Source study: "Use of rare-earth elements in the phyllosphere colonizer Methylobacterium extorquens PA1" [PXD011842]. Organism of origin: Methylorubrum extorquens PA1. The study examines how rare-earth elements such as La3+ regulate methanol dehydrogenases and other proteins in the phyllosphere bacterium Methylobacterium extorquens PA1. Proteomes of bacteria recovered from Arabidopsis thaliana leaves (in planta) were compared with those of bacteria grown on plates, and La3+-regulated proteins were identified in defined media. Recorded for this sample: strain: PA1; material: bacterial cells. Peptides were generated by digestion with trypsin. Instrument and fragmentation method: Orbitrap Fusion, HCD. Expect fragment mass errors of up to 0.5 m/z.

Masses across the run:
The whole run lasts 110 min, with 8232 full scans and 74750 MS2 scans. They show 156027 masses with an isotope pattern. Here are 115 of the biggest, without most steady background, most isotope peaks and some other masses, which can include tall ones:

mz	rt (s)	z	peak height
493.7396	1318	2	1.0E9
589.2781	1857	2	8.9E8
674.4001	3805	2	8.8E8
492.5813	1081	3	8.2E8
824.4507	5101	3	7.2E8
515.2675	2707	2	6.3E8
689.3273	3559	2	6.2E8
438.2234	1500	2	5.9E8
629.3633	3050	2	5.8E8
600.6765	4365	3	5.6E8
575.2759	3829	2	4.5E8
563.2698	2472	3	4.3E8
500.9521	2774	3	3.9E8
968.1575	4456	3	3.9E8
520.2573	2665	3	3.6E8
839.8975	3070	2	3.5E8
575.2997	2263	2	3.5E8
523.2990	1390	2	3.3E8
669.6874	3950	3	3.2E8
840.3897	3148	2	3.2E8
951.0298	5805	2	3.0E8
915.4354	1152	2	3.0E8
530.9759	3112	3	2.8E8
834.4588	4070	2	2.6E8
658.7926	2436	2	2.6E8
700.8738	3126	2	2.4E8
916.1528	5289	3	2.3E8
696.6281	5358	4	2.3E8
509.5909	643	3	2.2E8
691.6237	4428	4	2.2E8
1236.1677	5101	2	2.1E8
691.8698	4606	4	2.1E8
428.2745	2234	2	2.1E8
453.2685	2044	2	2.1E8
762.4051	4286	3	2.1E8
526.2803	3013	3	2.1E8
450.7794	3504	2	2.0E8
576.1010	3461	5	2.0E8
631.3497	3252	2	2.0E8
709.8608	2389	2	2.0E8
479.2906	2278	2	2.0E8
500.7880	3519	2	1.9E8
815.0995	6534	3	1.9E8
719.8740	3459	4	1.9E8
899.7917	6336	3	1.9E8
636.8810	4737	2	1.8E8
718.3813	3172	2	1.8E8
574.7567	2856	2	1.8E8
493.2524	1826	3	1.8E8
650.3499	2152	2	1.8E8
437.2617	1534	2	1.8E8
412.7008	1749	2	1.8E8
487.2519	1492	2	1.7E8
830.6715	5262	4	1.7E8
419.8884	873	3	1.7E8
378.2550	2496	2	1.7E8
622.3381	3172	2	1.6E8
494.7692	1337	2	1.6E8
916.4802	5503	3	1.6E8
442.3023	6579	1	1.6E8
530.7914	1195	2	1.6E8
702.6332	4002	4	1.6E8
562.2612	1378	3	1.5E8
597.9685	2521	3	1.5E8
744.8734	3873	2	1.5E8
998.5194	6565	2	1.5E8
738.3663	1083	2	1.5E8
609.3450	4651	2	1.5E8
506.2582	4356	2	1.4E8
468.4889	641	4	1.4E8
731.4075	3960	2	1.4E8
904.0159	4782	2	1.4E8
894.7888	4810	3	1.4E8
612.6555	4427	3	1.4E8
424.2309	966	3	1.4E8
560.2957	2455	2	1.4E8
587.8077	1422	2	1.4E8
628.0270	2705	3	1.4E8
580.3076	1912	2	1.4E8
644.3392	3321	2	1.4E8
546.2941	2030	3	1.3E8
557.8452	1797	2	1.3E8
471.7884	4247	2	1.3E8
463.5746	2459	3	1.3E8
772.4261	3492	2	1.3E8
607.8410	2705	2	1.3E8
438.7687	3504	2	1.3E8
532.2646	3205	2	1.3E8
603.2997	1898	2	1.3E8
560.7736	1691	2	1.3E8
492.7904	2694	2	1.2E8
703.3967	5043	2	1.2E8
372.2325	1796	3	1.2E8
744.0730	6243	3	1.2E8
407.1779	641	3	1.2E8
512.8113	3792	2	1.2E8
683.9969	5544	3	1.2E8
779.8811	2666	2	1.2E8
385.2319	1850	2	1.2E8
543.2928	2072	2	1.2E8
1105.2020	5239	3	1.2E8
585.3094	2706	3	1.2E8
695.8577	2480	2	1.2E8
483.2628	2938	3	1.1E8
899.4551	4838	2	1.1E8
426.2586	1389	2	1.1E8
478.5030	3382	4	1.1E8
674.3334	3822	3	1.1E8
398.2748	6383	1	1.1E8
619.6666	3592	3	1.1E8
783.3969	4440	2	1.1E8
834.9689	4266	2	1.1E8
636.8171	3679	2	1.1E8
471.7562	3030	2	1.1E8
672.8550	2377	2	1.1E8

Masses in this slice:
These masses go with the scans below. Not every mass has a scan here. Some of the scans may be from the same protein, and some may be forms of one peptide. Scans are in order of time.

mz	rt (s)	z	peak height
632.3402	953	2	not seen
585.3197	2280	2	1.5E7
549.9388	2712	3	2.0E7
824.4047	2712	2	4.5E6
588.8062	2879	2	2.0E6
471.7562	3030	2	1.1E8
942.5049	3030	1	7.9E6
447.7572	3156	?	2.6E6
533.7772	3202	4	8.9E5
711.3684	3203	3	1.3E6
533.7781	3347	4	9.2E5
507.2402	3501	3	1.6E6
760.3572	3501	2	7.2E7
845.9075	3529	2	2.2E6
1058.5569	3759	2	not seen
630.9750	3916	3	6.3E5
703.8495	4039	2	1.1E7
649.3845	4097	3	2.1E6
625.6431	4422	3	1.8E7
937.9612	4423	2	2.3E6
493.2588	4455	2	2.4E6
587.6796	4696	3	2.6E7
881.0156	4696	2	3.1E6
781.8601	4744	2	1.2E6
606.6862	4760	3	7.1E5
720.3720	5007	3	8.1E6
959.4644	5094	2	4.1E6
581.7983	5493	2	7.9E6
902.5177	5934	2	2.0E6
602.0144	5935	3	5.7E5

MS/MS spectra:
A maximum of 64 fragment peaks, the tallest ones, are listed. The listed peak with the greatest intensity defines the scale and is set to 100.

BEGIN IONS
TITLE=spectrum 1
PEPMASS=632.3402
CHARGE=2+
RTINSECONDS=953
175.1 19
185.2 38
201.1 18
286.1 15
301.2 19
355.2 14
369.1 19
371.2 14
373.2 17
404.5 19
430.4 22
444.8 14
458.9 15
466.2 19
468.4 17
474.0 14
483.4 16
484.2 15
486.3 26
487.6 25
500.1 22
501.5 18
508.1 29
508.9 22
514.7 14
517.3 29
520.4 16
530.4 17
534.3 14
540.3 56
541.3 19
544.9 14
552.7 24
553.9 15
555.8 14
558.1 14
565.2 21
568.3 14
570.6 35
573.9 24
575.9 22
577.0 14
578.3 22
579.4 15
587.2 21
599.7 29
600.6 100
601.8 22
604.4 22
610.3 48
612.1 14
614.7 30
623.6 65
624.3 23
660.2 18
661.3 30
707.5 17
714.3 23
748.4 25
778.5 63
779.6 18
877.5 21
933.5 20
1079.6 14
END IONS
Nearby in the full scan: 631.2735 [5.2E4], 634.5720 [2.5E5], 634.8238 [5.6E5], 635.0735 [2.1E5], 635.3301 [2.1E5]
Identified fragments:
  578.3 y5
  707.5 y6
  778.5 y7
  877.5 y8
  1079.6 y10
  540.3 y10^2
  575.9 y11^2
  185.2 b2
  286.1 b3
  486.3 b5
  369.1 b4-18
  623.6 precursor-18^2
  779.6 y7 isotope
Best candidate: IATTVAEAM(+15.99)GRK
Estimated confidence: 99%
Protein: Methanol oxidation protein MxaJ (mxaJ, A0A2N9AKP6, Methylorubrum extorquens)

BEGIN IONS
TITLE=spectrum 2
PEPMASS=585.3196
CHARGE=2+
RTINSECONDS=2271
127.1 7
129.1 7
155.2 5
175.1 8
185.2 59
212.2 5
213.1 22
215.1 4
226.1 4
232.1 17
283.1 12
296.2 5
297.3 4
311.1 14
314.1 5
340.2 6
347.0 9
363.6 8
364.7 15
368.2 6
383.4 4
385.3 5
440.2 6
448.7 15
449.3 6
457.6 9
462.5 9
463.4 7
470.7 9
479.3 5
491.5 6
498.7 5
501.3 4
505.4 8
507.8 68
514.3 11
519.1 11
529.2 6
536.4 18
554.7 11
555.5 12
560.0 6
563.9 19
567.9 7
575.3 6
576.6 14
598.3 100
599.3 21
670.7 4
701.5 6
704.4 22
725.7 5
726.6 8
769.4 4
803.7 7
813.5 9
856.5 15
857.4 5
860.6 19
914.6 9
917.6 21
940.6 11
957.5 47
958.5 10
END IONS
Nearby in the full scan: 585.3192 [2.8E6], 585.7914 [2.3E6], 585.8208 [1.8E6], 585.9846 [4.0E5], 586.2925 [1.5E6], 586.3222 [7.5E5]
Identified fragments:
  175.1 y1
  501.3 y3
  598.3 y4
  769.4 y5
  385.3 y5^2
  856.5 y6
  957.5 y7
  479.3 y7^2
  213.1 b2
  314.1 b3
  940.6 y7-17
  296.2 b3-18
  383.4 b4-18
  185.2 a2
  576.6 precursor-18^2
  599.3 y4 isotope
  857.4 y6 isotope
  958.5 y7 isotope
Best candidate: VLTSK(+43.01)PYYR
Estimated confidence: 90%
Protein: Methanol oxidation protein MxaJ (mxaJ, A0A2N9AKP6, Methylorubrum extorquens)

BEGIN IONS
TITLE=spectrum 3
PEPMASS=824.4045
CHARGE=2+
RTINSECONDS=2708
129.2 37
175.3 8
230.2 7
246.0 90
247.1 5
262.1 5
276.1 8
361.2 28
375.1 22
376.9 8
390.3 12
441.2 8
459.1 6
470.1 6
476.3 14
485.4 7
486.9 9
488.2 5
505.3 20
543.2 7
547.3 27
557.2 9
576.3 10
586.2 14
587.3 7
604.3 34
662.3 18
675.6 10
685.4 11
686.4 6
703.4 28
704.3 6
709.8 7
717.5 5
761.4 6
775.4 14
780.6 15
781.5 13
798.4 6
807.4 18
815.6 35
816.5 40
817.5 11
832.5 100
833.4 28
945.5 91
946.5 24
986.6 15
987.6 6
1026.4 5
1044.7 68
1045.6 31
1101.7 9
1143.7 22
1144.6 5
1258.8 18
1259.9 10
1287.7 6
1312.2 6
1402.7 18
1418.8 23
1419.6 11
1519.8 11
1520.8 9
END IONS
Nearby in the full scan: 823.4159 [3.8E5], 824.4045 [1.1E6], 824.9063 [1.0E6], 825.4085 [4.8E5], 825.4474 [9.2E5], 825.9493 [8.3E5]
Identified fragments:
  175.3 y1
  246.0 y2
  361.2 y3
  476.3 y4
  547.3 y5
  662.3 y6
  775.4 y7
  832.5 y8
  945.5 y9
  1044.7 y10
  1143.7 y11
  1258.8 y12
  1418.8 y13
  709.8 y13^2
  1519.8 y14
  230.2 b2
  390.3 b3
  505.3 b4
  604.3 b5
  703.4 b6
  816.5 b7
  986.6 b9
  1101.7 b10
  1287.7 b12
  1402.7 b13
  1026.4 y10-18
  586.2 b5-18
  685.4 b6-18
  798.4 b7-18
  576.3 a5
  815.6 precursor-18^2
  704.3 b6 isotope
  817.5 b7 isotope
  833.4 y8 isotope
  946.5 y9 isotope
  987.6 b9 isotope
  1045.6 y10 isotope
  1144.6 y11 isotope
  1259.9 y12 isotope
  1419.6 y13 isotope
  1520.8 y14 isotope
Best candidate: KTC(+57.02)DVVIGLDADDAR
Estimated confidence: 99%
Protein: Methanol oxidation protein MxaJ (mxaJ, A0A2N9AKP6, Methylorubrum extorquens)

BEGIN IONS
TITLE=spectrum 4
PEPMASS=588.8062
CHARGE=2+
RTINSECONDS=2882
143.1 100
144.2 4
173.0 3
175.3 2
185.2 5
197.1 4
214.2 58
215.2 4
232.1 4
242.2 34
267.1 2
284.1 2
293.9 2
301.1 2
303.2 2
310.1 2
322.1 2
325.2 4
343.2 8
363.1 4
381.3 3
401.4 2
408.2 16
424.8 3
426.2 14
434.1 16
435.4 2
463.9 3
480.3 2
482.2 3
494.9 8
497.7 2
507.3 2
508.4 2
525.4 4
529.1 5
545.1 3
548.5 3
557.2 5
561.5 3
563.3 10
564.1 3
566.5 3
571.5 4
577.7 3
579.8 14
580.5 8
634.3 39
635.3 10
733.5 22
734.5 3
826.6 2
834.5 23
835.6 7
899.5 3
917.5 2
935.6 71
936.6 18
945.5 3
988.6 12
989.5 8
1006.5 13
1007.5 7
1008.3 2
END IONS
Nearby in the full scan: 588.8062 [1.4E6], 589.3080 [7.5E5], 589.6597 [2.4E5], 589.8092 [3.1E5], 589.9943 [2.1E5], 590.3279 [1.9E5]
Identified fragments:
  175.3 y1
  232.1 y2
  363.1 y3
  434.1 y4
  563.3 y5
  634.3 y6
  733.5 y7
  834.5 y8
  935.6 y9
  1006.5 y10
  242.2 b2
  343.2 b3
  945.5 b9
  988.6 y10-18
  494.9 y10-18^2
  325.2 b3-18
  426.2 b4-18
  525.4 b5-18
  143.1 a1
  214.2 a2
  579.8 precursor-18^2
  564.1 y5 isotope
  635.3 y6 isotope
  734.5 y7 isotope
  835.6 y8 isotope
  936.6 y9 isotope
  1007.5 y10 isotope
Best candidate: (+57.02)-IATTVAEAMGR
Estimated confidence: 85%
Alternative assignments: none of these, 15%
Protein: Methanol oxidation protein MxaJ (mxaJ, A0A2N9AKP6, Methylorubrum extorquens)

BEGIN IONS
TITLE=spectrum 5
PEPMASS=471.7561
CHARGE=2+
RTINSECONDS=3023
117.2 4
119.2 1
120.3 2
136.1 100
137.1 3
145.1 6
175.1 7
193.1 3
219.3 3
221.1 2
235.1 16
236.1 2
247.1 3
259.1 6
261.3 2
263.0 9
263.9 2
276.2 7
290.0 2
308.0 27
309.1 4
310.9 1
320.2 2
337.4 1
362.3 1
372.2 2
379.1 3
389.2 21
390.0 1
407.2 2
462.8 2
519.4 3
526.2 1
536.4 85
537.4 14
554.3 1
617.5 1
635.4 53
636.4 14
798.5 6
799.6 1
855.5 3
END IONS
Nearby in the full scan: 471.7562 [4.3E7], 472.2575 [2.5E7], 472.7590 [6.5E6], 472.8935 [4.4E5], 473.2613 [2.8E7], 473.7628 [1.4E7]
Identified fragments:
  175.1 y1
  276.2 y2
  536.4 y4
  635.4 y5
  798.5 y6
  855.5 y7
  145.1 b2
  308.0 b3
  407.2 b4
  554.3 b5
  259.1 y2-17
  372.2 y3-17
  519.4 y4-17
  290.0 b3-18
  117.2 a2
  389.2 y3 or b4-18
  462.8 precursor-18^2
  136.1 immonium Y
  537.4 y4 isotope
  636.4 y5 isotope
  799.6 y6 isotope
Best candidate: SGYVFLTR
Estimated confidence: 99%
Protein: Methanol oxidation protein MxaJ (mxaJ, A0A2N9AKP6, Methylorubrum extorquens)

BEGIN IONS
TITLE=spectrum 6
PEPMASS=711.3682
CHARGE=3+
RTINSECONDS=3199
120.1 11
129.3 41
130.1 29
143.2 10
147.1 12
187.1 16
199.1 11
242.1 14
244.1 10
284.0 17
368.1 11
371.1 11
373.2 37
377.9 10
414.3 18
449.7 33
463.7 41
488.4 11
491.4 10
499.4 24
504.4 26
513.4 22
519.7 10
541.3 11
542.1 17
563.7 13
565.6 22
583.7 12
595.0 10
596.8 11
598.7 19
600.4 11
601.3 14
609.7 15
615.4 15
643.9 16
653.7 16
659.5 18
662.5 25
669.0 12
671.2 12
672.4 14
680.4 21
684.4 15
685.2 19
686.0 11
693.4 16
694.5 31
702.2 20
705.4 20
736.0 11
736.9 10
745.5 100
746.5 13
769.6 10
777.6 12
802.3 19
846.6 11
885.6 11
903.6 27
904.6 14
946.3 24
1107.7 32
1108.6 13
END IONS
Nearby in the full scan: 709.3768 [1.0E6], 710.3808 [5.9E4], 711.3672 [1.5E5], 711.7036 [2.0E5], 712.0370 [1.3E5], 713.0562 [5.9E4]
Identified fragments:
  147.1 y1
  745.5 y7
  846.6 y8
  903.6 y9
  1107.7 y11
  653.7 y13^2
  946.3 y18^2
  680.4 b6
  414.3 b7^2
  513.4 b9^2
  542.1 b10^2
  615.4 b11^2
  643.9 b12^2
  694.5 b13^2
  129.3 y1-18
  885.6 y9-18
  662.5 b6-18
  242.1 b2 or y2-18
  373.2 y3-18 or y7^2
  463.7 b8^2 or b13^3
  120.1 immonium F
  746.5 y7 isotope
  904.6 y9 isotope
  1108.6 y11 isotope
Best candidate: LKDVSHM(+15.99)VVGFGTPGEAMLK
Estimated confidence: 99%
Protein: Methanol oxidation protein MxaJ (mxaJ, A0A2N9AKP6, Methylorubrum extorquens)

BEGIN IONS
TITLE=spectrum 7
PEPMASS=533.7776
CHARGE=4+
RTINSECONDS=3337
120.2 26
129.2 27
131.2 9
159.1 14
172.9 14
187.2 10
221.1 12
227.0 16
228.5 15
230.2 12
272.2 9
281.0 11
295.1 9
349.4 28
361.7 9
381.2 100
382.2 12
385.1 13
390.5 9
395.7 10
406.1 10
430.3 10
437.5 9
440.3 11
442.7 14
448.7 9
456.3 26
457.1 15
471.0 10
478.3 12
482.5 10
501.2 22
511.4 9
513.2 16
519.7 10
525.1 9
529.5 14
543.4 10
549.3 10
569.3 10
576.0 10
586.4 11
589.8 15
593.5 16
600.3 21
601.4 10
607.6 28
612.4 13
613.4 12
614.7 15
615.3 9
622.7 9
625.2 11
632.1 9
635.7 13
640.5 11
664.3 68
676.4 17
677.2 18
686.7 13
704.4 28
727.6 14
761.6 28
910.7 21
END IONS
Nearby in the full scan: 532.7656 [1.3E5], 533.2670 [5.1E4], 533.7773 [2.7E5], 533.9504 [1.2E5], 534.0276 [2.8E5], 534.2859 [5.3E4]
Identified fragments:
  478.3 y4
  664.3 y6
  761.6 y7
  381.2 y7^2
  543.4 b5
  910.7 b8
  686.7 b13^2
  607.6 b11^2 or y5
  120.2 immonium F
Best candidate: LKDVSHMVVGFGTPGEAM(+15.99)LK
Estimated confidence: 99%
Protein: Methanol oxidation protein MxaJ (mxaJ, A0A2N9AKP6, Methylorubrum extorquens)

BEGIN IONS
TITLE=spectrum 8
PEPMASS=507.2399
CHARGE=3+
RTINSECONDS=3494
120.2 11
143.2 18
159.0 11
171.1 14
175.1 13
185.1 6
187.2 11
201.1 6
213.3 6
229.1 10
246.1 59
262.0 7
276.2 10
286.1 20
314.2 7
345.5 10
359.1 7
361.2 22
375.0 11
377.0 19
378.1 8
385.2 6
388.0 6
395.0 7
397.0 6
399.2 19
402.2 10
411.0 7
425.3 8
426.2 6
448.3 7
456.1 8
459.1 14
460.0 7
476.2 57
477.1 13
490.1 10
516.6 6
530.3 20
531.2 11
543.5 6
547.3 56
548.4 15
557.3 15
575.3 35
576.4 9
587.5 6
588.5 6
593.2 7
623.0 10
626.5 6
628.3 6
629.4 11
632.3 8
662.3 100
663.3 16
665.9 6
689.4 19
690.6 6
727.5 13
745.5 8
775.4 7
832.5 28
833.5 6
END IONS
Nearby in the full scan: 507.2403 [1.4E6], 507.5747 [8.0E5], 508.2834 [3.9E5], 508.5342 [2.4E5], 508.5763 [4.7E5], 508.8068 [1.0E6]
Relative to scan 3, this peptide measures about 128.10 Da lighter. Shared peaks include scan 3's y1, y2, y3, y5, y6, y7 and y8. Moved by the same mass: scan 3's b3 to 262.0 (b2 here), b4 to 377.0 (b3 here), b6 to 575.3 (b5 here).
Identified fragments:
  175.1 y1
  246.1 y2
  361.2 y3
  547.3 y5
  662.3 y6
  775.4 y7
  832.5 y8
  262.0 b2
  377.0 b3
  575.3 b5
  229.1 y2-17
  359.1 b3-18
  557.3 b5-18
  476.2 y4 or b4
  548.4 y5 isotope
  576.4 b5 isotope
  663.3 y6 isotope
  833.5 y8 isotope
Best candidate: TC(+57.02)DVVIGLDADDAR
Estimated confidence: 99%
Protein: Methanol oxidation protein MxaJ (mxaJ, A0A2N9AKP6, Methylorubrum extorquens)

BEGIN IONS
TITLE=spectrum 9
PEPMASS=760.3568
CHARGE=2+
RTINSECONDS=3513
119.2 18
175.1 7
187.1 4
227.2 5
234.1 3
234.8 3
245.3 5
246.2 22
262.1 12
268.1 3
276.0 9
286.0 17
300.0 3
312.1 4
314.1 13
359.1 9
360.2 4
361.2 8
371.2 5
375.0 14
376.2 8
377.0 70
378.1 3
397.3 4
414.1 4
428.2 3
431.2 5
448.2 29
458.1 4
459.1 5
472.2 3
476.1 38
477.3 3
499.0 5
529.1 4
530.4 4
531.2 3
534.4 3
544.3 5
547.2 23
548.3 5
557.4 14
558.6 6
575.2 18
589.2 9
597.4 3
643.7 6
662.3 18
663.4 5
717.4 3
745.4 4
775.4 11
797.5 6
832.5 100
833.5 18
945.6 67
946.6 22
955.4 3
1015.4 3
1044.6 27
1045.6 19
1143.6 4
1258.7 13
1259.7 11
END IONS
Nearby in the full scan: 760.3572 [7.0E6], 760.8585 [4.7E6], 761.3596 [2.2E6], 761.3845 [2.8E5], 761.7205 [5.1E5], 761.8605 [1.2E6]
The same neutral mass as scan 8, in a different charge state and at about the same time. Shared peaks include that scan's b5, y1, y2, y3, y5, y6, y7 and y8.
Identified fragments:
  175.1 y1
  246.2 y2
  361.2 y3
  547.2 y5
  662.3 y6
  775.4 y7
  832.5 y8
  945.6 y9
  1044.6 y10
  1143.6 y11
  1258.7 y12
  262.1 b2
  377.0 b3
  575.2 b5
  745.4 b7
  359.1 b3-18
  458.1 b4-18
  557.4 b5-18
  955.4 b9-18
  234.1 a2
  448.2 a4
  717.4 a7
  476.1 b4 or y4
  378.1 b3 isotope
  548.3 y5 isotope
  663.4 y6 isotope
  833.5 y8 isotope
  946.6 y9 isotope
  1045.6 y10 isotope
  1259.7 y12 isotope
Best candidate: TC(+57.02)DVVIGLDADDAR
Estimated confidence: 99%
Protein: Methanol oxidation protein MxaJ (mxaJ, A0A2N9AKP6, Methylorubrum extorquens)

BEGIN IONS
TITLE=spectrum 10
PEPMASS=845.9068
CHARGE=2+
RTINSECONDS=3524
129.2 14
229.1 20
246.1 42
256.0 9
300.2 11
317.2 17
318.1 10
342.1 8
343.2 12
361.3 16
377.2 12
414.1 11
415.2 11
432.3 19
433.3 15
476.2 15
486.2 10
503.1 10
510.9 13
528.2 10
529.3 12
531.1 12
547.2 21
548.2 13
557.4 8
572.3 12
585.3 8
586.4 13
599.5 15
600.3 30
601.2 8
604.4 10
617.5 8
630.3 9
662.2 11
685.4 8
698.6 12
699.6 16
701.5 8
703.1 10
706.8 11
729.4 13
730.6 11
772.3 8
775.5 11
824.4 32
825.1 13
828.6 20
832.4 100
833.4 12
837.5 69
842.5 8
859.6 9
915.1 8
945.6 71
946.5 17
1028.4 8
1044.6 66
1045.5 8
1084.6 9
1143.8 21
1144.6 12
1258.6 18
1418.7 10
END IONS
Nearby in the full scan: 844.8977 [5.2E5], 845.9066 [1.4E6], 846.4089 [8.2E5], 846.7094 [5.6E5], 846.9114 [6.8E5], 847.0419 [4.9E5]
Against scan 3, this peptide measures about 43.00 Da heavier. Recurring here: scan 3's y6, y7, y8, y9, y10, y11, y12 and y13. Moved by the same mass: that scan's b7 to 859.6.
Identified fragments:
  246.1 y2
  361.3 y3
  476.2 y4
  547.2 y5
  662.2 y6
  775.5 y7
  832.4 y8
  945.6 y9
  1044.6 y10
  1143.8 y11
  572.3 y11^2
  1258.6 y12
  1418.7 y13
  859.6 b7
  229.1 y2-17
  343.2 y3-18
  529.3 y5-18
  256.0 b2-17
  415.2 b3-18
  531.1 b4-17
  630.3 b5-17
  729.4 b6-17
  842.5 b7-17
  833.4 y8 isotope
  946.5 y9 isotope
  1045.5 y10 isotope
Best candidate: (+43.01)-KTC(+57.02)DVVIGLDADDAR
Estimated confidence: 75%
Alternative assignments: K(+43.01)TC(+57.02)DVVIGLDADDAR, 5%; none of these, 20%
Protein: Methanol oxidation protein MxaJ (mxaJ, A0A2N9AKP6, Methylorubrum extorquens)

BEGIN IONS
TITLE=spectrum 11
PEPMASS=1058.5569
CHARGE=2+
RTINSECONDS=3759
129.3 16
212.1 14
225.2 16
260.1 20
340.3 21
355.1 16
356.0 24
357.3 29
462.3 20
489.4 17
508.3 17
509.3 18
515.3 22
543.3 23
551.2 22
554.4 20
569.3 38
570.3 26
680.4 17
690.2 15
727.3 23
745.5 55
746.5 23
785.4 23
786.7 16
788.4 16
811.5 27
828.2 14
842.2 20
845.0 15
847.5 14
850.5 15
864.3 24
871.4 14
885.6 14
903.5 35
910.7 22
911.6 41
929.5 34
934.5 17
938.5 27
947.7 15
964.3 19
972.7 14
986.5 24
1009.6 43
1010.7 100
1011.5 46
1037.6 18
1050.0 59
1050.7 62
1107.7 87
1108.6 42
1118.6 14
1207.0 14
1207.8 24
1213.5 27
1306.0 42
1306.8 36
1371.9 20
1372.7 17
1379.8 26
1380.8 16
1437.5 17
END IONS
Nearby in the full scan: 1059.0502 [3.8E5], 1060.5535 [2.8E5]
Relative to scan 7, this peptide measures about 15.98 Da lighter. Recurring here: scan 7's b5 and b8. Moved by the same mass: scan 7's y4 to 462.3, y7 to 745.5.
Identified fragments:
  260.1 y2
  462.3 y4
  745.5 y7
  903.5 y9
  1050.7 y10
  1107.7 y11
  554.4 y11^2
  1306.0 y13
  357.3 b3
  543.3 b5
  680.4 b6
  811.5 b7
  910.7 b8
  1009.6 b9
  1371.9 b13
  828.2 b16^2
  885.6 y9-18
  225.2 b2-17
  340.3 b3-17
  1050.0 precursor-18^2
  746.5 y7 isotope
  1108.6 y11 isotope
  1306.8 y13 isotope
  1372.7 b13 isotope
Best candidate: LKDVSHMVVGFGTPGEAMLK
Estimated confidence: 90%
Protein: Methanol oxidation protein MxaJ (mxaJ, A0A2N9AKP6, Methylorubrum extorquens)

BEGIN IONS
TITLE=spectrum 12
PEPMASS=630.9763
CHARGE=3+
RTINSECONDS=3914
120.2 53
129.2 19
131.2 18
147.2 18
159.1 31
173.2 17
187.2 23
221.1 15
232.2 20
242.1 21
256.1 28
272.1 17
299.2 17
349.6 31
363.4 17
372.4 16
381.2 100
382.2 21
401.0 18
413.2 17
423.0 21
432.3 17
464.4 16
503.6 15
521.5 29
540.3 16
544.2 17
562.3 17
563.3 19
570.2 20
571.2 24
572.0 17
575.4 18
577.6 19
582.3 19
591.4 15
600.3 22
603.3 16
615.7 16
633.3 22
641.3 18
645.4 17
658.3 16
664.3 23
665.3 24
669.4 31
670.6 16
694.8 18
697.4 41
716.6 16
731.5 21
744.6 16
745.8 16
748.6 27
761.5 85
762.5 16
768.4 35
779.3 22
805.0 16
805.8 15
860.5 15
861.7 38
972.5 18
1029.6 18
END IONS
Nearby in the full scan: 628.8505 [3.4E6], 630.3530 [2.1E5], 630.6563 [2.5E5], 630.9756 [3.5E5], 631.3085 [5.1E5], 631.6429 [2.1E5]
Against scan 7, the neutral mass is about 241.17 Da lighter. The peaks in common include scan 7's y6, y7 and y7^2. Moved by the same mass: that scan's b8 to 669.4 (b6 here).
Identified fragments:
  147.2 y1
  664.3 y6
  761.5 y7
  381.2 y7^2
  562.3 y11^2
  570.2 b5
  669.4 b6
  768.4 b7
  413.2 b8^2
  972.5 b9
  1029.6 b10
  129.2 y1-18
  187.2 a2
  120.2 immonium F
  670.6 b6 isotope
  762.5 y7 isotope
Best candidate: DVSHMVVGFGTPGEAM(+15.99)LK
Estimated confidence: 99%
Protein: Methanol oxidation protein MxaJ (mxaJ, A0A2N9AKP6, Methylorubrum extorquens)

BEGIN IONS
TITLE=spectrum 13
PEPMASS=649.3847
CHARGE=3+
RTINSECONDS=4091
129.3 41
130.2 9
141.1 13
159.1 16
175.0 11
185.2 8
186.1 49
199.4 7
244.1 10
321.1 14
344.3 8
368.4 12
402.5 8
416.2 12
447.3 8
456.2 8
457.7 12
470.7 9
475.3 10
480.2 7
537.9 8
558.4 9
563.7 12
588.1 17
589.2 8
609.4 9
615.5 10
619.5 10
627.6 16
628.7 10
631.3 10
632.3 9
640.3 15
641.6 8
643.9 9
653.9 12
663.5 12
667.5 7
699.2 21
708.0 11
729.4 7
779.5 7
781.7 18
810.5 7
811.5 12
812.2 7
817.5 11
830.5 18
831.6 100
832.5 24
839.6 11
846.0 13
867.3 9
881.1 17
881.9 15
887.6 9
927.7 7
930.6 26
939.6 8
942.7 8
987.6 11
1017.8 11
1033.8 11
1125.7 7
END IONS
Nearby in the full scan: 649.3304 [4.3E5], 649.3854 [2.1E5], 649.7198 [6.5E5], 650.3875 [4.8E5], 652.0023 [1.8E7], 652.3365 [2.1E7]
Identified fragments:
  663.5 y5
  831.6 y7
  480.2 y8^2
  708.0 y12^2
  781.7 y13^2
  881.1 y15^2
  186.1 b1
  129.3 b2^2
  631.3 b5
  817.5 b6
  930.6 b7
  987.6 b8
  699.2 b12^2
  942.7 y8-17
  558.4 b9^2 or b14^3
  159.1 immonium W
  832.5 y7 isotope
Best candidate: (+57.02)-KAQFVWLGKPAIYLVR
Estimated confidence: 70%
Alternative assignments: none of these, 30%
Protein: Methanol oxidation protein MxaJ (mxaJ, A0A2N9AKP6, Methylorubrum extorquens), if the peptide is right

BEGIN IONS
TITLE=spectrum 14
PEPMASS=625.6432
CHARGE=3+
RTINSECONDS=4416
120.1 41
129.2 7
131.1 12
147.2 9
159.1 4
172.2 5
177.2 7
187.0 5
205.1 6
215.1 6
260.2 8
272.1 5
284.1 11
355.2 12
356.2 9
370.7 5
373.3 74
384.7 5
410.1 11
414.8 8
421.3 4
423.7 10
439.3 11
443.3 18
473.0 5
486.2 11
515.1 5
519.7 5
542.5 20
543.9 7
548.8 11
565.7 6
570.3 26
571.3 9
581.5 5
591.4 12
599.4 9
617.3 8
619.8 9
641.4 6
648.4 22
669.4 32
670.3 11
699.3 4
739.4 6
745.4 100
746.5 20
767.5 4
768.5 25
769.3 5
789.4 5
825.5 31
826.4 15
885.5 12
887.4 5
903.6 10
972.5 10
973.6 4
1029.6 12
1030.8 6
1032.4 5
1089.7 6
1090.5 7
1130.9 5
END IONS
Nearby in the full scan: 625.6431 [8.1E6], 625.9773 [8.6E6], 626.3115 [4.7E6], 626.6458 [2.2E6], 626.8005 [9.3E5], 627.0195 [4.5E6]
Against scan 12, this peptide measures about 16.00 Da lighter. Recurring here: that scan's b5, b6, b7, b9, b10 and y1. Moved by the same mass: scan 12's y6 to 648.4, y7 to 745.4.
Identified fragments:
  147.2 y1
  260.2 y2
  591.4 y5
  648.4 y6
  745.4 y7
  423.7 y8^2
  903.6 y9
  215.1 b2
  439.3 b4
  570.3 b5
  669.4 b6
  768.5 b7
  384.7 b7^2
  825.5 b8
  972.5 b9
  1029.6 b10
  129.2 y1-18
  885.5 y9-18
  443.3 y9-18^2
  1089.7 y11-18
  421.3 b4-18
  641.4 a6
  373.3 y7^2 or y3-18
  619.8 precursor-18^3
  120.1 immonium F
  571.3 b5 isotope
  670.3 b6 isotope
  746.5 y7 isotope
  769.3 b7 isotope
  826.4 b8 isotope
  973.6 b9 isotope
  1030.8 b10 isotope
Best candidate: DVSHMVVGFGTPGEAMLK
Estimated confidence: 99%
Protein: Methanol oxidation protein MxaJ (mxaJ, A0A2N9AKP6, Methylorubrum extorquens)

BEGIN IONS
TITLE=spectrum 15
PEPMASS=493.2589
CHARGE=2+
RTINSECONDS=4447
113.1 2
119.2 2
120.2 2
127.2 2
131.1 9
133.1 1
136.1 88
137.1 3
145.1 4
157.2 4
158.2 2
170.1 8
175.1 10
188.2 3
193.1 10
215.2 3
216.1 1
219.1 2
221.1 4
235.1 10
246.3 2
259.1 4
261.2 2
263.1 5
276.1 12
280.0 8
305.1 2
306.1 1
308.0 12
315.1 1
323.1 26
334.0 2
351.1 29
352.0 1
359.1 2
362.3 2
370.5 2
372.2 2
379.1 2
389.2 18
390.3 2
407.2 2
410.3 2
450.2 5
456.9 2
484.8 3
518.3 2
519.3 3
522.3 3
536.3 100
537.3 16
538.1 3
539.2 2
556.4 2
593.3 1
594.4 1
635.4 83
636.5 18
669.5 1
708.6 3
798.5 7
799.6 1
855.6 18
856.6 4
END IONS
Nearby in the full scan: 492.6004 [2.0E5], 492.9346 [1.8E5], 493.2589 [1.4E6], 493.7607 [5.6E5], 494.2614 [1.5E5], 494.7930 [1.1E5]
Relative to scan 5, the neutral mass is about 43.01 Da heavier. The peaks in common include that scan's y1, y2, y4, y5, y6 and y7. Shifted by that mass: that scan's b2 to 188.2, b3 to 351.1, b4 to 450.2.
Identified fragments:
  175.1 y1
  276.1 y2
  389.2 y3
  536.3 y4
  635.4 y5
  798.5 y6
  855.6 y7
  131.1 b1
  188.2 b2
  351.1 b3
  450.2 b4
  157.2 y1-18
  259.1 y2-17
  372.2 y3-17
  519.3 y4-17
  170.1 b2-18
  334.0 b3-17
  323.1 a3
  136.1 immonium Y
  352.0 b3 isotope
  390.3 y3 isotope
  537.3 y4 isotope
  636.5 y5 isotope
  799.6 y6 isotope
  856.6 y7 isotope
Best candidate: (+43.01)-SGYVFLTR
Estimated confidence: 85%
Alternative assignments: none of these, 15%
Protein: Methanol oxidation protein MxaJ (mxaJ, A0A2N9AKP6, Methylorubrum extorquens)

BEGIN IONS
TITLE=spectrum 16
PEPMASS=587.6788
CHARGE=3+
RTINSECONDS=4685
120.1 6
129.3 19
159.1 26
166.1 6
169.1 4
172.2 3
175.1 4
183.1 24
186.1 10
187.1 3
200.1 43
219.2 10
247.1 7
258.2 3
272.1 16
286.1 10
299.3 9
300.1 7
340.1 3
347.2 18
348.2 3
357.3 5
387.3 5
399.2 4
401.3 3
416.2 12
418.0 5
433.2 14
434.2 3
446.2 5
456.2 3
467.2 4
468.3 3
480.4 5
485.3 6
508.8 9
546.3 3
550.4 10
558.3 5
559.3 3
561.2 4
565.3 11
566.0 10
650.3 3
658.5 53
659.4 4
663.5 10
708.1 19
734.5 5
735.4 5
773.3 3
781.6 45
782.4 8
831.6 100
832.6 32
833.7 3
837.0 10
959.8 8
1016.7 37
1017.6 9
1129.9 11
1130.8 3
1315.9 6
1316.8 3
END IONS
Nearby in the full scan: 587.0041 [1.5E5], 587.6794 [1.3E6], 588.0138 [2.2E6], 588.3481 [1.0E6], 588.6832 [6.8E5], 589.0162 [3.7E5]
Identified fragments:
  175.1 y1
  387.3 y3
  550.4 y4
  663.5 y5
  734.5 y6
  831.6 y7
  416.2 y7^2
  959.8 y8
  480.4 y8^2
  1016.7 y9
  508.8 y9^2
  1129.9 y10
  565.3 y10^2
  1315.9 y11
  658.5 y11^2
  708.1 y12^2
  781.6 y13^2
  200.1 b2
  347.2 b3
  446.2 b4
  183.1 b2-17
  172.2 a2
  120.1 immonium F
  159.1 immonium W
  832.6 y7 isotope
  1017.6 y9 isotope
  1130.8 y10 isotope
  1316.8 y11 isotope
Best candidate: AQFVWLGKPAIYLVR
Estimated confidence: 99%
Protein: Methanol oxidation protein MxaJ (mxaJ, A0A2N9AKP6, Methylorubrum extorquens)

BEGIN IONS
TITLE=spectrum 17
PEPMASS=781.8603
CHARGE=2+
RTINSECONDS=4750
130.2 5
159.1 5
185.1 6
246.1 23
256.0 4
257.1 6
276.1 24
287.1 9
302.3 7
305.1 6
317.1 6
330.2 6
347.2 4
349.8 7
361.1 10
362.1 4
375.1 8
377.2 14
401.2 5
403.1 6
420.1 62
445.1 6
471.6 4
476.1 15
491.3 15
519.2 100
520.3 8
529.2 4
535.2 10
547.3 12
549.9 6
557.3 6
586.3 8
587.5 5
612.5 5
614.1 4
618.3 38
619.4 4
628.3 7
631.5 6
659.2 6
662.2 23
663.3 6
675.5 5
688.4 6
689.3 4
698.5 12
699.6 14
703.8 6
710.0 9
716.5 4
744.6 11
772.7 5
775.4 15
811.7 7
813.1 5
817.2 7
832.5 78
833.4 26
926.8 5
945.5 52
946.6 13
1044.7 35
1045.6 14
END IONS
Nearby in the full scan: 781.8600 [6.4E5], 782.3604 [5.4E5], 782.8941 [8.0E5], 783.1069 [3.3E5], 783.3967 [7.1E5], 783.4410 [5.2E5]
Relative to scan 9, the neutral mass is about 43.01 Da heavier. Recurring here: that scan's y2, y3, y5, y6, y7, y8, y9 and y10. Shifted by that mass: scan 9's b2 to 305.1, b3 to 420.1, b5 to 618.3.
Identified fragments:
  246.1 y2
  361.1 y3
  476.1 y4
  547.3 y5
  662.2 y6
  775.4 y7
  832.5 y8
  945.5 y9
  1044.7 y10
  710.0 y13^2
  305.1 b2
  420.1 b3
  519.2 b4
  618.3 b5
  529.2 y5-18
  287.1 b2-18
  491.3 a4
  520.3 b4 isotope
  619.4 b5 isotope
  663.3 y6 isotope
  833.4 y8 isotope
  946.6 y9 isotope
  1045.6 y10 isotope
Best candidate: (+43.01)-TC(+57.02)DVVIGLDADDAR
Estimated confidence: 90%
Protein: Methanol oxidation protein MxaJ (mxaJ, A0A2N9AKP6, Methylorubrum extorquens)

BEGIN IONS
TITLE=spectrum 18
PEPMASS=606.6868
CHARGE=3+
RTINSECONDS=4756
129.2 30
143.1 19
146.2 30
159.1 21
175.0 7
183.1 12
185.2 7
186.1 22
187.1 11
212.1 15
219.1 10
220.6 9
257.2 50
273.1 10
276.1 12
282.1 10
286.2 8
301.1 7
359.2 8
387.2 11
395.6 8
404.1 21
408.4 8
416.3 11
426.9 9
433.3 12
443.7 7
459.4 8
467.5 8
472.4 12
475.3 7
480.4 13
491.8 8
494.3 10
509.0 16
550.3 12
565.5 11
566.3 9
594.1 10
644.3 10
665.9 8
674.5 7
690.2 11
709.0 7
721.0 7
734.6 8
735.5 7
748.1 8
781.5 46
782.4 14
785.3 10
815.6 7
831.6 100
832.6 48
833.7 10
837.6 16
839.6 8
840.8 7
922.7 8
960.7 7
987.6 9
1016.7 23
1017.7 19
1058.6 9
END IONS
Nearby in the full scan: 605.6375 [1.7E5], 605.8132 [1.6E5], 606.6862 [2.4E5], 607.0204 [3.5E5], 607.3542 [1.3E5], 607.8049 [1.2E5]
Against scan 16, the neutral mass is about 57.02 Da heavier. The peaks in common include that scan's y6, y7, y7^2, y8^2, y9, y9^2, y10^2 and y13^2. Shifted by that mass: scan 16's b2 to 257.2, b3 to 404.1.
Identified fragments:
  175.0 y1
  550.3 y4
  734.6 y6
  831.6 y7
  416.3 y7^2
  480.4 y8^2
  1016.7 y9
  509.0 y9^2
  565.5 y10^2
  781.5 y13^2
  129.2 b1
  257.2 b2
  404.1 b3
  987.6 b8
  494.3 b8^2
  475.3 a4
  387.2 y3 or b3-17
  159.1 immonium W
  832.6 y7 isotope
  1017.7 y9 isotope
Best candidate: (+57.02)-AQFVWLGKPAIYLVR
Estimated confidence: 70%
Alternative assignments: none of these, 30%
Protein: Methanol oxidation protein MxaJ (mxaJ, A0A2N9AKP6, Methylorubrum extorquens), if the peptide is right

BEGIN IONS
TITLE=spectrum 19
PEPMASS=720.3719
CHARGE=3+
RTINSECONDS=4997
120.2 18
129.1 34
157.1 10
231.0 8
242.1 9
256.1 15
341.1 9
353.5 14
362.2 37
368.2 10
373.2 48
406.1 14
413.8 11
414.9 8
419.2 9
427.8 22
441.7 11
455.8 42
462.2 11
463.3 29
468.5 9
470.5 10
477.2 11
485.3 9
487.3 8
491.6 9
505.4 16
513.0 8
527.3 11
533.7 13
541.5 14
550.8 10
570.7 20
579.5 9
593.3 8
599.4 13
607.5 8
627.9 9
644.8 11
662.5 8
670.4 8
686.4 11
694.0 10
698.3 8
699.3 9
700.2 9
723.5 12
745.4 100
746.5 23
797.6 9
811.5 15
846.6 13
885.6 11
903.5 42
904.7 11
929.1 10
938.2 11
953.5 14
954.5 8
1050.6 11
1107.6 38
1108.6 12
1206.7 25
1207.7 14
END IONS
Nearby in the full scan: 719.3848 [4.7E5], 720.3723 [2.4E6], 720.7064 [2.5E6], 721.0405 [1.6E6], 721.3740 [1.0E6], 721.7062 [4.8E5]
Against scan 11, the neutral mass is about 42.99 Da heavier. Recurring here: that scan's y4, y7, y9, y10 and y11. Shifted by that mass: scan 11's b6 to 723.5, b8 to 953.5.
Identified fragments:
  462.2 y4
  745.4 y7
  846.6 y8
  903.5 y9
  1050.6 y10
  1107.6 y11
  1206.7 y12
  938.2 y18^2
  157.1 b1
  723.5 b6
  362.2 b6^2
  427.8 b7^2
  953.5 b8
  129.1 a1 or y1-18
  373.2 y3-18 or y7^2
  120.2 immonium F
  746.5 y7 isotope
  954.5 b8 isotope
  1108.6 y11 isotope
  1207.7 y12 isotope
Best candidate: (+43.01)-LKDVSHMVVGFGTPGEAMLK
Estimated confidence: 70%
Alternative assignments: LK(+43.01)DVSHMVVGFGTPGEAMLK, 5%; none of these, 25%
Protein: Methanol oxidation protein MxaJ (mxaJ, A0A2N9AKP6, Methylorubrum extorquens), if the peptide is right

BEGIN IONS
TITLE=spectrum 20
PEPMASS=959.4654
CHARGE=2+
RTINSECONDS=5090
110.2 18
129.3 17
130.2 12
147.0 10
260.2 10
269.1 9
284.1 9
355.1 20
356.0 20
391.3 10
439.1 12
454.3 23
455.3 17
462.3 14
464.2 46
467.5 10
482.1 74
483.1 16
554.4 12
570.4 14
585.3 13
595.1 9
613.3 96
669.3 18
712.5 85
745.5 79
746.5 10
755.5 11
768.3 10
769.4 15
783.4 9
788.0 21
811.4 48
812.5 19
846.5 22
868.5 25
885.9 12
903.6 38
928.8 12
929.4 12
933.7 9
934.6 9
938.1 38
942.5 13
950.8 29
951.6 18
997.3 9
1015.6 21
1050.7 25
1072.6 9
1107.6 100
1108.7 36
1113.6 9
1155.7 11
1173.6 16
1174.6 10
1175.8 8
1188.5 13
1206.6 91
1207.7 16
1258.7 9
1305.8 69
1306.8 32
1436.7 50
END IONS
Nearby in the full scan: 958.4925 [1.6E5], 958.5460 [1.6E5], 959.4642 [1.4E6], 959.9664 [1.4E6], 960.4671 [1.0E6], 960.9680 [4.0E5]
Against scan 14, the neutral mass is about 43.01 Da heavier. The peaks in common include that scan's y1, y2, y7 and y9. Shifted by that mass: that scan's b4 to 482.1, b5 to 613.3, b6 to 712.5, b7 to 811.4, b8 to 868.5.
Identified fragments:
  147.0 y1
  260.2 y2
  391.3 y3
  462.3 y4
  745.5 y7
  846.5 y8
  903.6 y9
  1050.7 y10
  1107.6 y11
  554.4 y11^2
  1206.6 y12
  1305.8 y13
  1436.7 y14
  482.1 b4
  613.3 b5
  712.5 b6
  811.4 b7
  868.5 b8
  1015.6 b9
  1072.6 b10
  1173.6 b11
  129.3 y1-18
  464.2 b4-18
  1155.7 b11-18
  454.3 a4
  585.3 a5
  783.4 a7
  595.1 b5-18 or y12-18^2
  950.8 precursor-18^2
  110.2 immonium H
  483.1 b4 isotope
  746.5 y7 isotope
  812.5 b7 isotope
  1108.7 y11 isotope
  1174.6 b11 isotope
  1207.7 y12 isotope
  1306.8 y13 isotope
Best candidate: (+43.01)-DVSHMVVGFGTPGEAMLK
Estimated confidence: 50%
Alternative assignments: none of these, 50%
Protein: Methanol oxidation protein MxaJ (mxaJ, A0A2N9AKP6, Methylorubrum extorquens), if the peptide is right

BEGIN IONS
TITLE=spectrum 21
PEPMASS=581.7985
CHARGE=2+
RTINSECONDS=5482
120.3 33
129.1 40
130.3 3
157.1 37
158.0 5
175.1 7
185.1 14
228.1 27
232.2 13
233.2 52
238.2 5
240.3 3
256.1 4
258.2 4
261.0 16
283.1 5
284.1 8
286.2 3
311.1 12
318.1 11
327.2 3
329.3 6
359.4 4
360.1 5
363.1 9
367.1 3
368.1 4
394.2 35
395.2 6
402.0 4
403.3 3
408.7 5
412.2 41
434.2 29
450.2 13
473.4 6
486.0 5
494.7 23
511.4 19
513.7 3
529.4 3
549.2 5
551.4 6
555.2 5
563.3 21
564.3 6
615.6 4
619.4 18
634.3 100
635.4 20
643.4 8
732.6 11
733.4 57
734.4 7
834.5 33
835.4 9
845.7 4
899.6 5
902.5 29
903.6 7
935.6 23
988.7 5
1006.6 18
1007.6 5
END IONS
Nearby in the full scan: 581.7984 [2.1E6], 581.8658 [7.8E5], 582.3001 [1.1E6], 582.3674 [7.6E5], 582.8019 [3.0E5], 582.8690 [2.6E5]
Compared with scan 4, this peptide measures about 14.02 Da lighter. Shared peaks include that scan's y3, y4, y5, y6, y7, y8, y9 and y10. Shifted by that mass: that scan's b2 to 228.1, b3 to 329.3.
Identified fragments:
  175.1 y1
  232.2 y2
  363.1 y3
  434.2 y4
  563.3 y5
  634.3 y6
  733.4 y7
  834.5 y8
  935.6 y9
  1006.6 y10
  157.1 b1
  228.1 b2
  329.3 b3
  529.4 b5
  494.7 y10-18^2
  311.1 b3-18
  511.4 b5-18
  129.1 a1
  564.3 y5 isotope
  635.4 y6 isotope
  734.4 y7 isotope
  835.4 y8 isotope
  1007.6 y10 isotope
Best candidate: (+43.01)-IATTVAEAMGR
Estimated confidence: 90%
Protein: Methanol oxidation protein MxaJ (mxaJ, A0A2N9AKP6, Methylorubrum extorquens)

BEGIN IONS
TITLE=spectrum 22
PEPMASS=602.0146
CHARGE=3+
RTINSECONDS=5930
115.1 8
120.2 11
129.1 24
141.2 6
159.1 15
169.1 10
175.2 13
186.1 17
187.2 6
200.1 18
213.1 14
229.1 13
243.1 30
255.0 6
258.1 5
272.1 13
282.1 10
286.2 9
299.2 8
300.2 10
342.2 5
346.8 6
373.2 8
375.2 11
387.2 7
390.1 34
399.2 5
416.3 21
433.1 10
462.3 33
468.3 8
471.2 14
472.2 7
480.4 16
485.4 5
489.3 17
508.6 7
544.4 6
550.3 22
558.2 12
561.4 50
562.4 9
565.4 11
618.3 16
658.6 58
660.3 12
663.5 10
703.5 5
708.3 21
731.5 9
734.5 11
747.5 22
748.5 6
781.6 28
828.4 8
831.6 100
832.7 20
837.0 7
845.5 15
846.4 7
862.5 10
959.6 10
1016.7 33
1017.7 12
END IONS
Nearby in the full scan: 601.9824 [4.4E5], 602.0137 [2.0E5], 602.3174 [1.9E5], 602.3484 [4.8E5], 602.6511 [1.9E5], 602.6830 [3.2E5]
Compared with scan 16, the neutral mass is about 43.01 Da heavier. Recurring here: that scan's y7^2, y8, y8^2, y9, y10^2, y11^2, y12^2 and y13^2. Moved by the same mass: scan 16's b2 to 243.1, b3 to 390.1, b4 to 489.3.
Identified fragments:
  175.2 y1
  387.2 y3
  550.3 y4
  663.5 y5
  734.5 y6
  831.6 y7
  416.3 y7^2
  959.6 y8
  480.4 y8^2
  1016.7 y9
  565.4 y10^2
  658.6 y11^2
  708.3 y12^2
  781.6 y13^2
  115.1 b1
  243.1 b2
  390.1 b3
  489.3 b4
  373.2 b3-17
  828.4 b7-17
  845.5 b7 or y14^2
  120.2 immonium F
  159.1 immonium W
  832.7 y7 isotope
  1017.7 y9 isotope
Best candidate: (+43.01)-AQFVWLGKPAIYLVR
Estimated confidence: 85%
Alternative assignments: none of these, 15%
Protein: Methanol oxidation protein MxaJ (mxaJ, A0A2N9AKP6, Methylorubrum extorquens)

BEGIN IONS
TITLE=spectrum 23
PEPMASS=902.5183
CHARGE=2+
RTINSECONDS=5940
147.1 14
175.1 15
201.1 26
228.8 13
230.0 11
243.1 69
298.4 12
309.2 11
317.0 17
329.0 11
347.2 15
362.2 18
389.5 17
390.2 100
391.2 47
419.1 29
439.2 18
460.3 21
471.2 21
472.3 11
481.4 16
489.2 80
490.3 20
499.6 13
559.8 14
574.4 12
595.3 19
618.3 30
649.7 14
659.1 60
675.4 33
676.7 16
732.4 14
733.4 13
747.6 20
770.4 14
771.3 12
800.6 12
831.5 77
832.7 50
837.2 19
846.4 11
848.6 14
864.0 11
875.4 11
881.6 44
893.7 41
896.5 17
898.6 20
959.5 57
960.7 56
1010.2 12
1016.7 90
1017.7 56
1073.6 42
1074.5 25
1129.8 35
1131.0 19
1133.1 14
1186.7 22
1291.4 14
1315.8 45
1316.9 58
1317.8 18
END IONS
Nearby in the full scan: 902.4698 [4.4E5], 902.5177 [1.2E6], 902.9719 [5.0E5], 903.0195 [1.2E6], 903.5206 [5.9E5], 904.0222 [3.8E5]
Same neutral mass as scan 22, at another charge and at about the same time. Recurring here: scan 22's b2, b3, b4, y1, y7, y8 and y9.
Identified fragments:
  175.1 y1
  831.5 y7
  959.5 y8
  1016.7 y9
  1129.8 y10
  1315.8 y11
  243.1 b2
  390.2 b3
  489.2 b4
  675.4 b5
  471.2 b4-18
  770.4 b6-18
  362.2 a3
  893.7 precursor-18^2
  490.3 b4 isotope
  832.7 y7 isotope
  1017.7 y9 isotope
Best candidate: (+43.01)-AQFVWLGKPAIYLVR
Estimated confidence: 65%
Alternative assignments: none of these, 35%
Protein: Methanol oxidation protein MxaJ (mxaJ, A0A2N9AKP6, Methylorubrum extorquens), if the peptide is right

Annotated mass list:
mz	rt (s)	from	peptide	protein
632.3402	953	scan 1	IATTVAEAM(+15.99)GRK	mxaJ
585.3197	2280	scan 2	VLTSK(+43.01)PYYR	mxaJ
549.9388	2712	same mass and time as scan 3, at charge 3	KTC(+57.02)DVVIGLDADDAR	mxaJ
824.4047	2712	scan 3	KTC(+57.02)DVVIGLDADDAR	mxaJ
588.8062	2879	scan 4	(+57.02)-IATTVAEAMGR	mxaJ
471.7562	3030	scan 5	SGYVFLTR	mxaJ
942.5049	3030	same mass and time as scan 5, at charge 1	SGYVFLTR	mxaJ
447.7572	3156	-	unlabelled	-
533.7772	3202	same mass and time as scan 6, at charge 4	LKDVSHM(+15.99)VVGFGTPGEAMLK	mxaJ
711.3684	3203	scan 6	LKDVSHM(+15.99)VVGFGTPGEAMLK	mxaJ
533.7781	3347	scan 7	LKDVSHMVVGFGTPGEAM(+15.99)LK	mxaJ
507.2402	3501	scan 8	TC(+57.02)DVVIGLDADDAR	mxaJ
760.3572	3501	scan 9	TC(+57.02)DVVIGLDADDAR	mxaJ
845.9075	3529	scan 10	(+43.01)-KTC(+57.02)DVVIGLDADDAR (site uncertain)	mxaJ
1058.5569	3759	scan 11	LKDVSHMVVGFGTPGEAMLK	mxaJ
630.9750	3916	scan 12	DVSHMVVGFGTPGEAM(+15.99)LK	mxaJ
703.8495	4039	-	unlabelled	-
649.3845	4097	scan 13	(+57.02)-KAQFVWLGKPAIYLVR (uncertain)	mxaJ, if the peptide is right
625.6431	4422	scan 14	DVSHMVVGFGTPGEAMLK	mxaJ
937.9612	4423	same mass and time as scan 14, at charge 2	DVSHMVVGFGTPGEAMLK	mxaJ
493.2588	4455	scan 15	(+43.01)-SGYVFLTR	mxaJ
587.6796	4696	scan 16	AQFVWLGKPAIYLVR	mxaJ
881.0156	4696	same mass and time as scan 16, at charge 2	AQFVWLGKPAIYLVR	mxaJ
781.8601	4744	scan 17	(+43.01)-TC(+57.02)DVVIGLDADDAR	mxaJ
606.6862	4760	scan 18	(+57.02)-AQFVWLGKPAIYLVR (uncertain)	mxaJ, if the peptide is right
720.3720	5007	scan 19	(+43.01)-LKDVSHMVVGFGTPGEAMLK (uncertain)	mxaJ, if the peptide is right
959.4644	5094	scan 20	(+43.01)-DVSHMVVGFGTPGEAMLK (uncertain)	mxaJ, if the peptide is right
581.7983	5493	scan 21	(+43.01)-IATTVAEAMGR	mxaJ
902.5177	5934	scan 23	(+43.01)-AQFVWLGKPAIYLVR (uncertain)	mxaJ, if the peptide is right
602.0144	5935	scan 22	(+43.01)-AQFVWLGKPAIYLVR	mxaJ

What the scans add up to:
- Scans 1, 2, 3, 4, 5, 6, 7, 8, 9, 10, 11, 12, 14, 15, 16, 17, 21 and 22: 9 peptides of Methanol oxidation protein MxaJ (mxaJ, A0A2N9AKP6, Methylorubrum extorquens). These scans cover residues 75-101, 107-138 and 153-172 of its 300 residues. Scans 13, 18, 19, 20 and 23 may belong here too.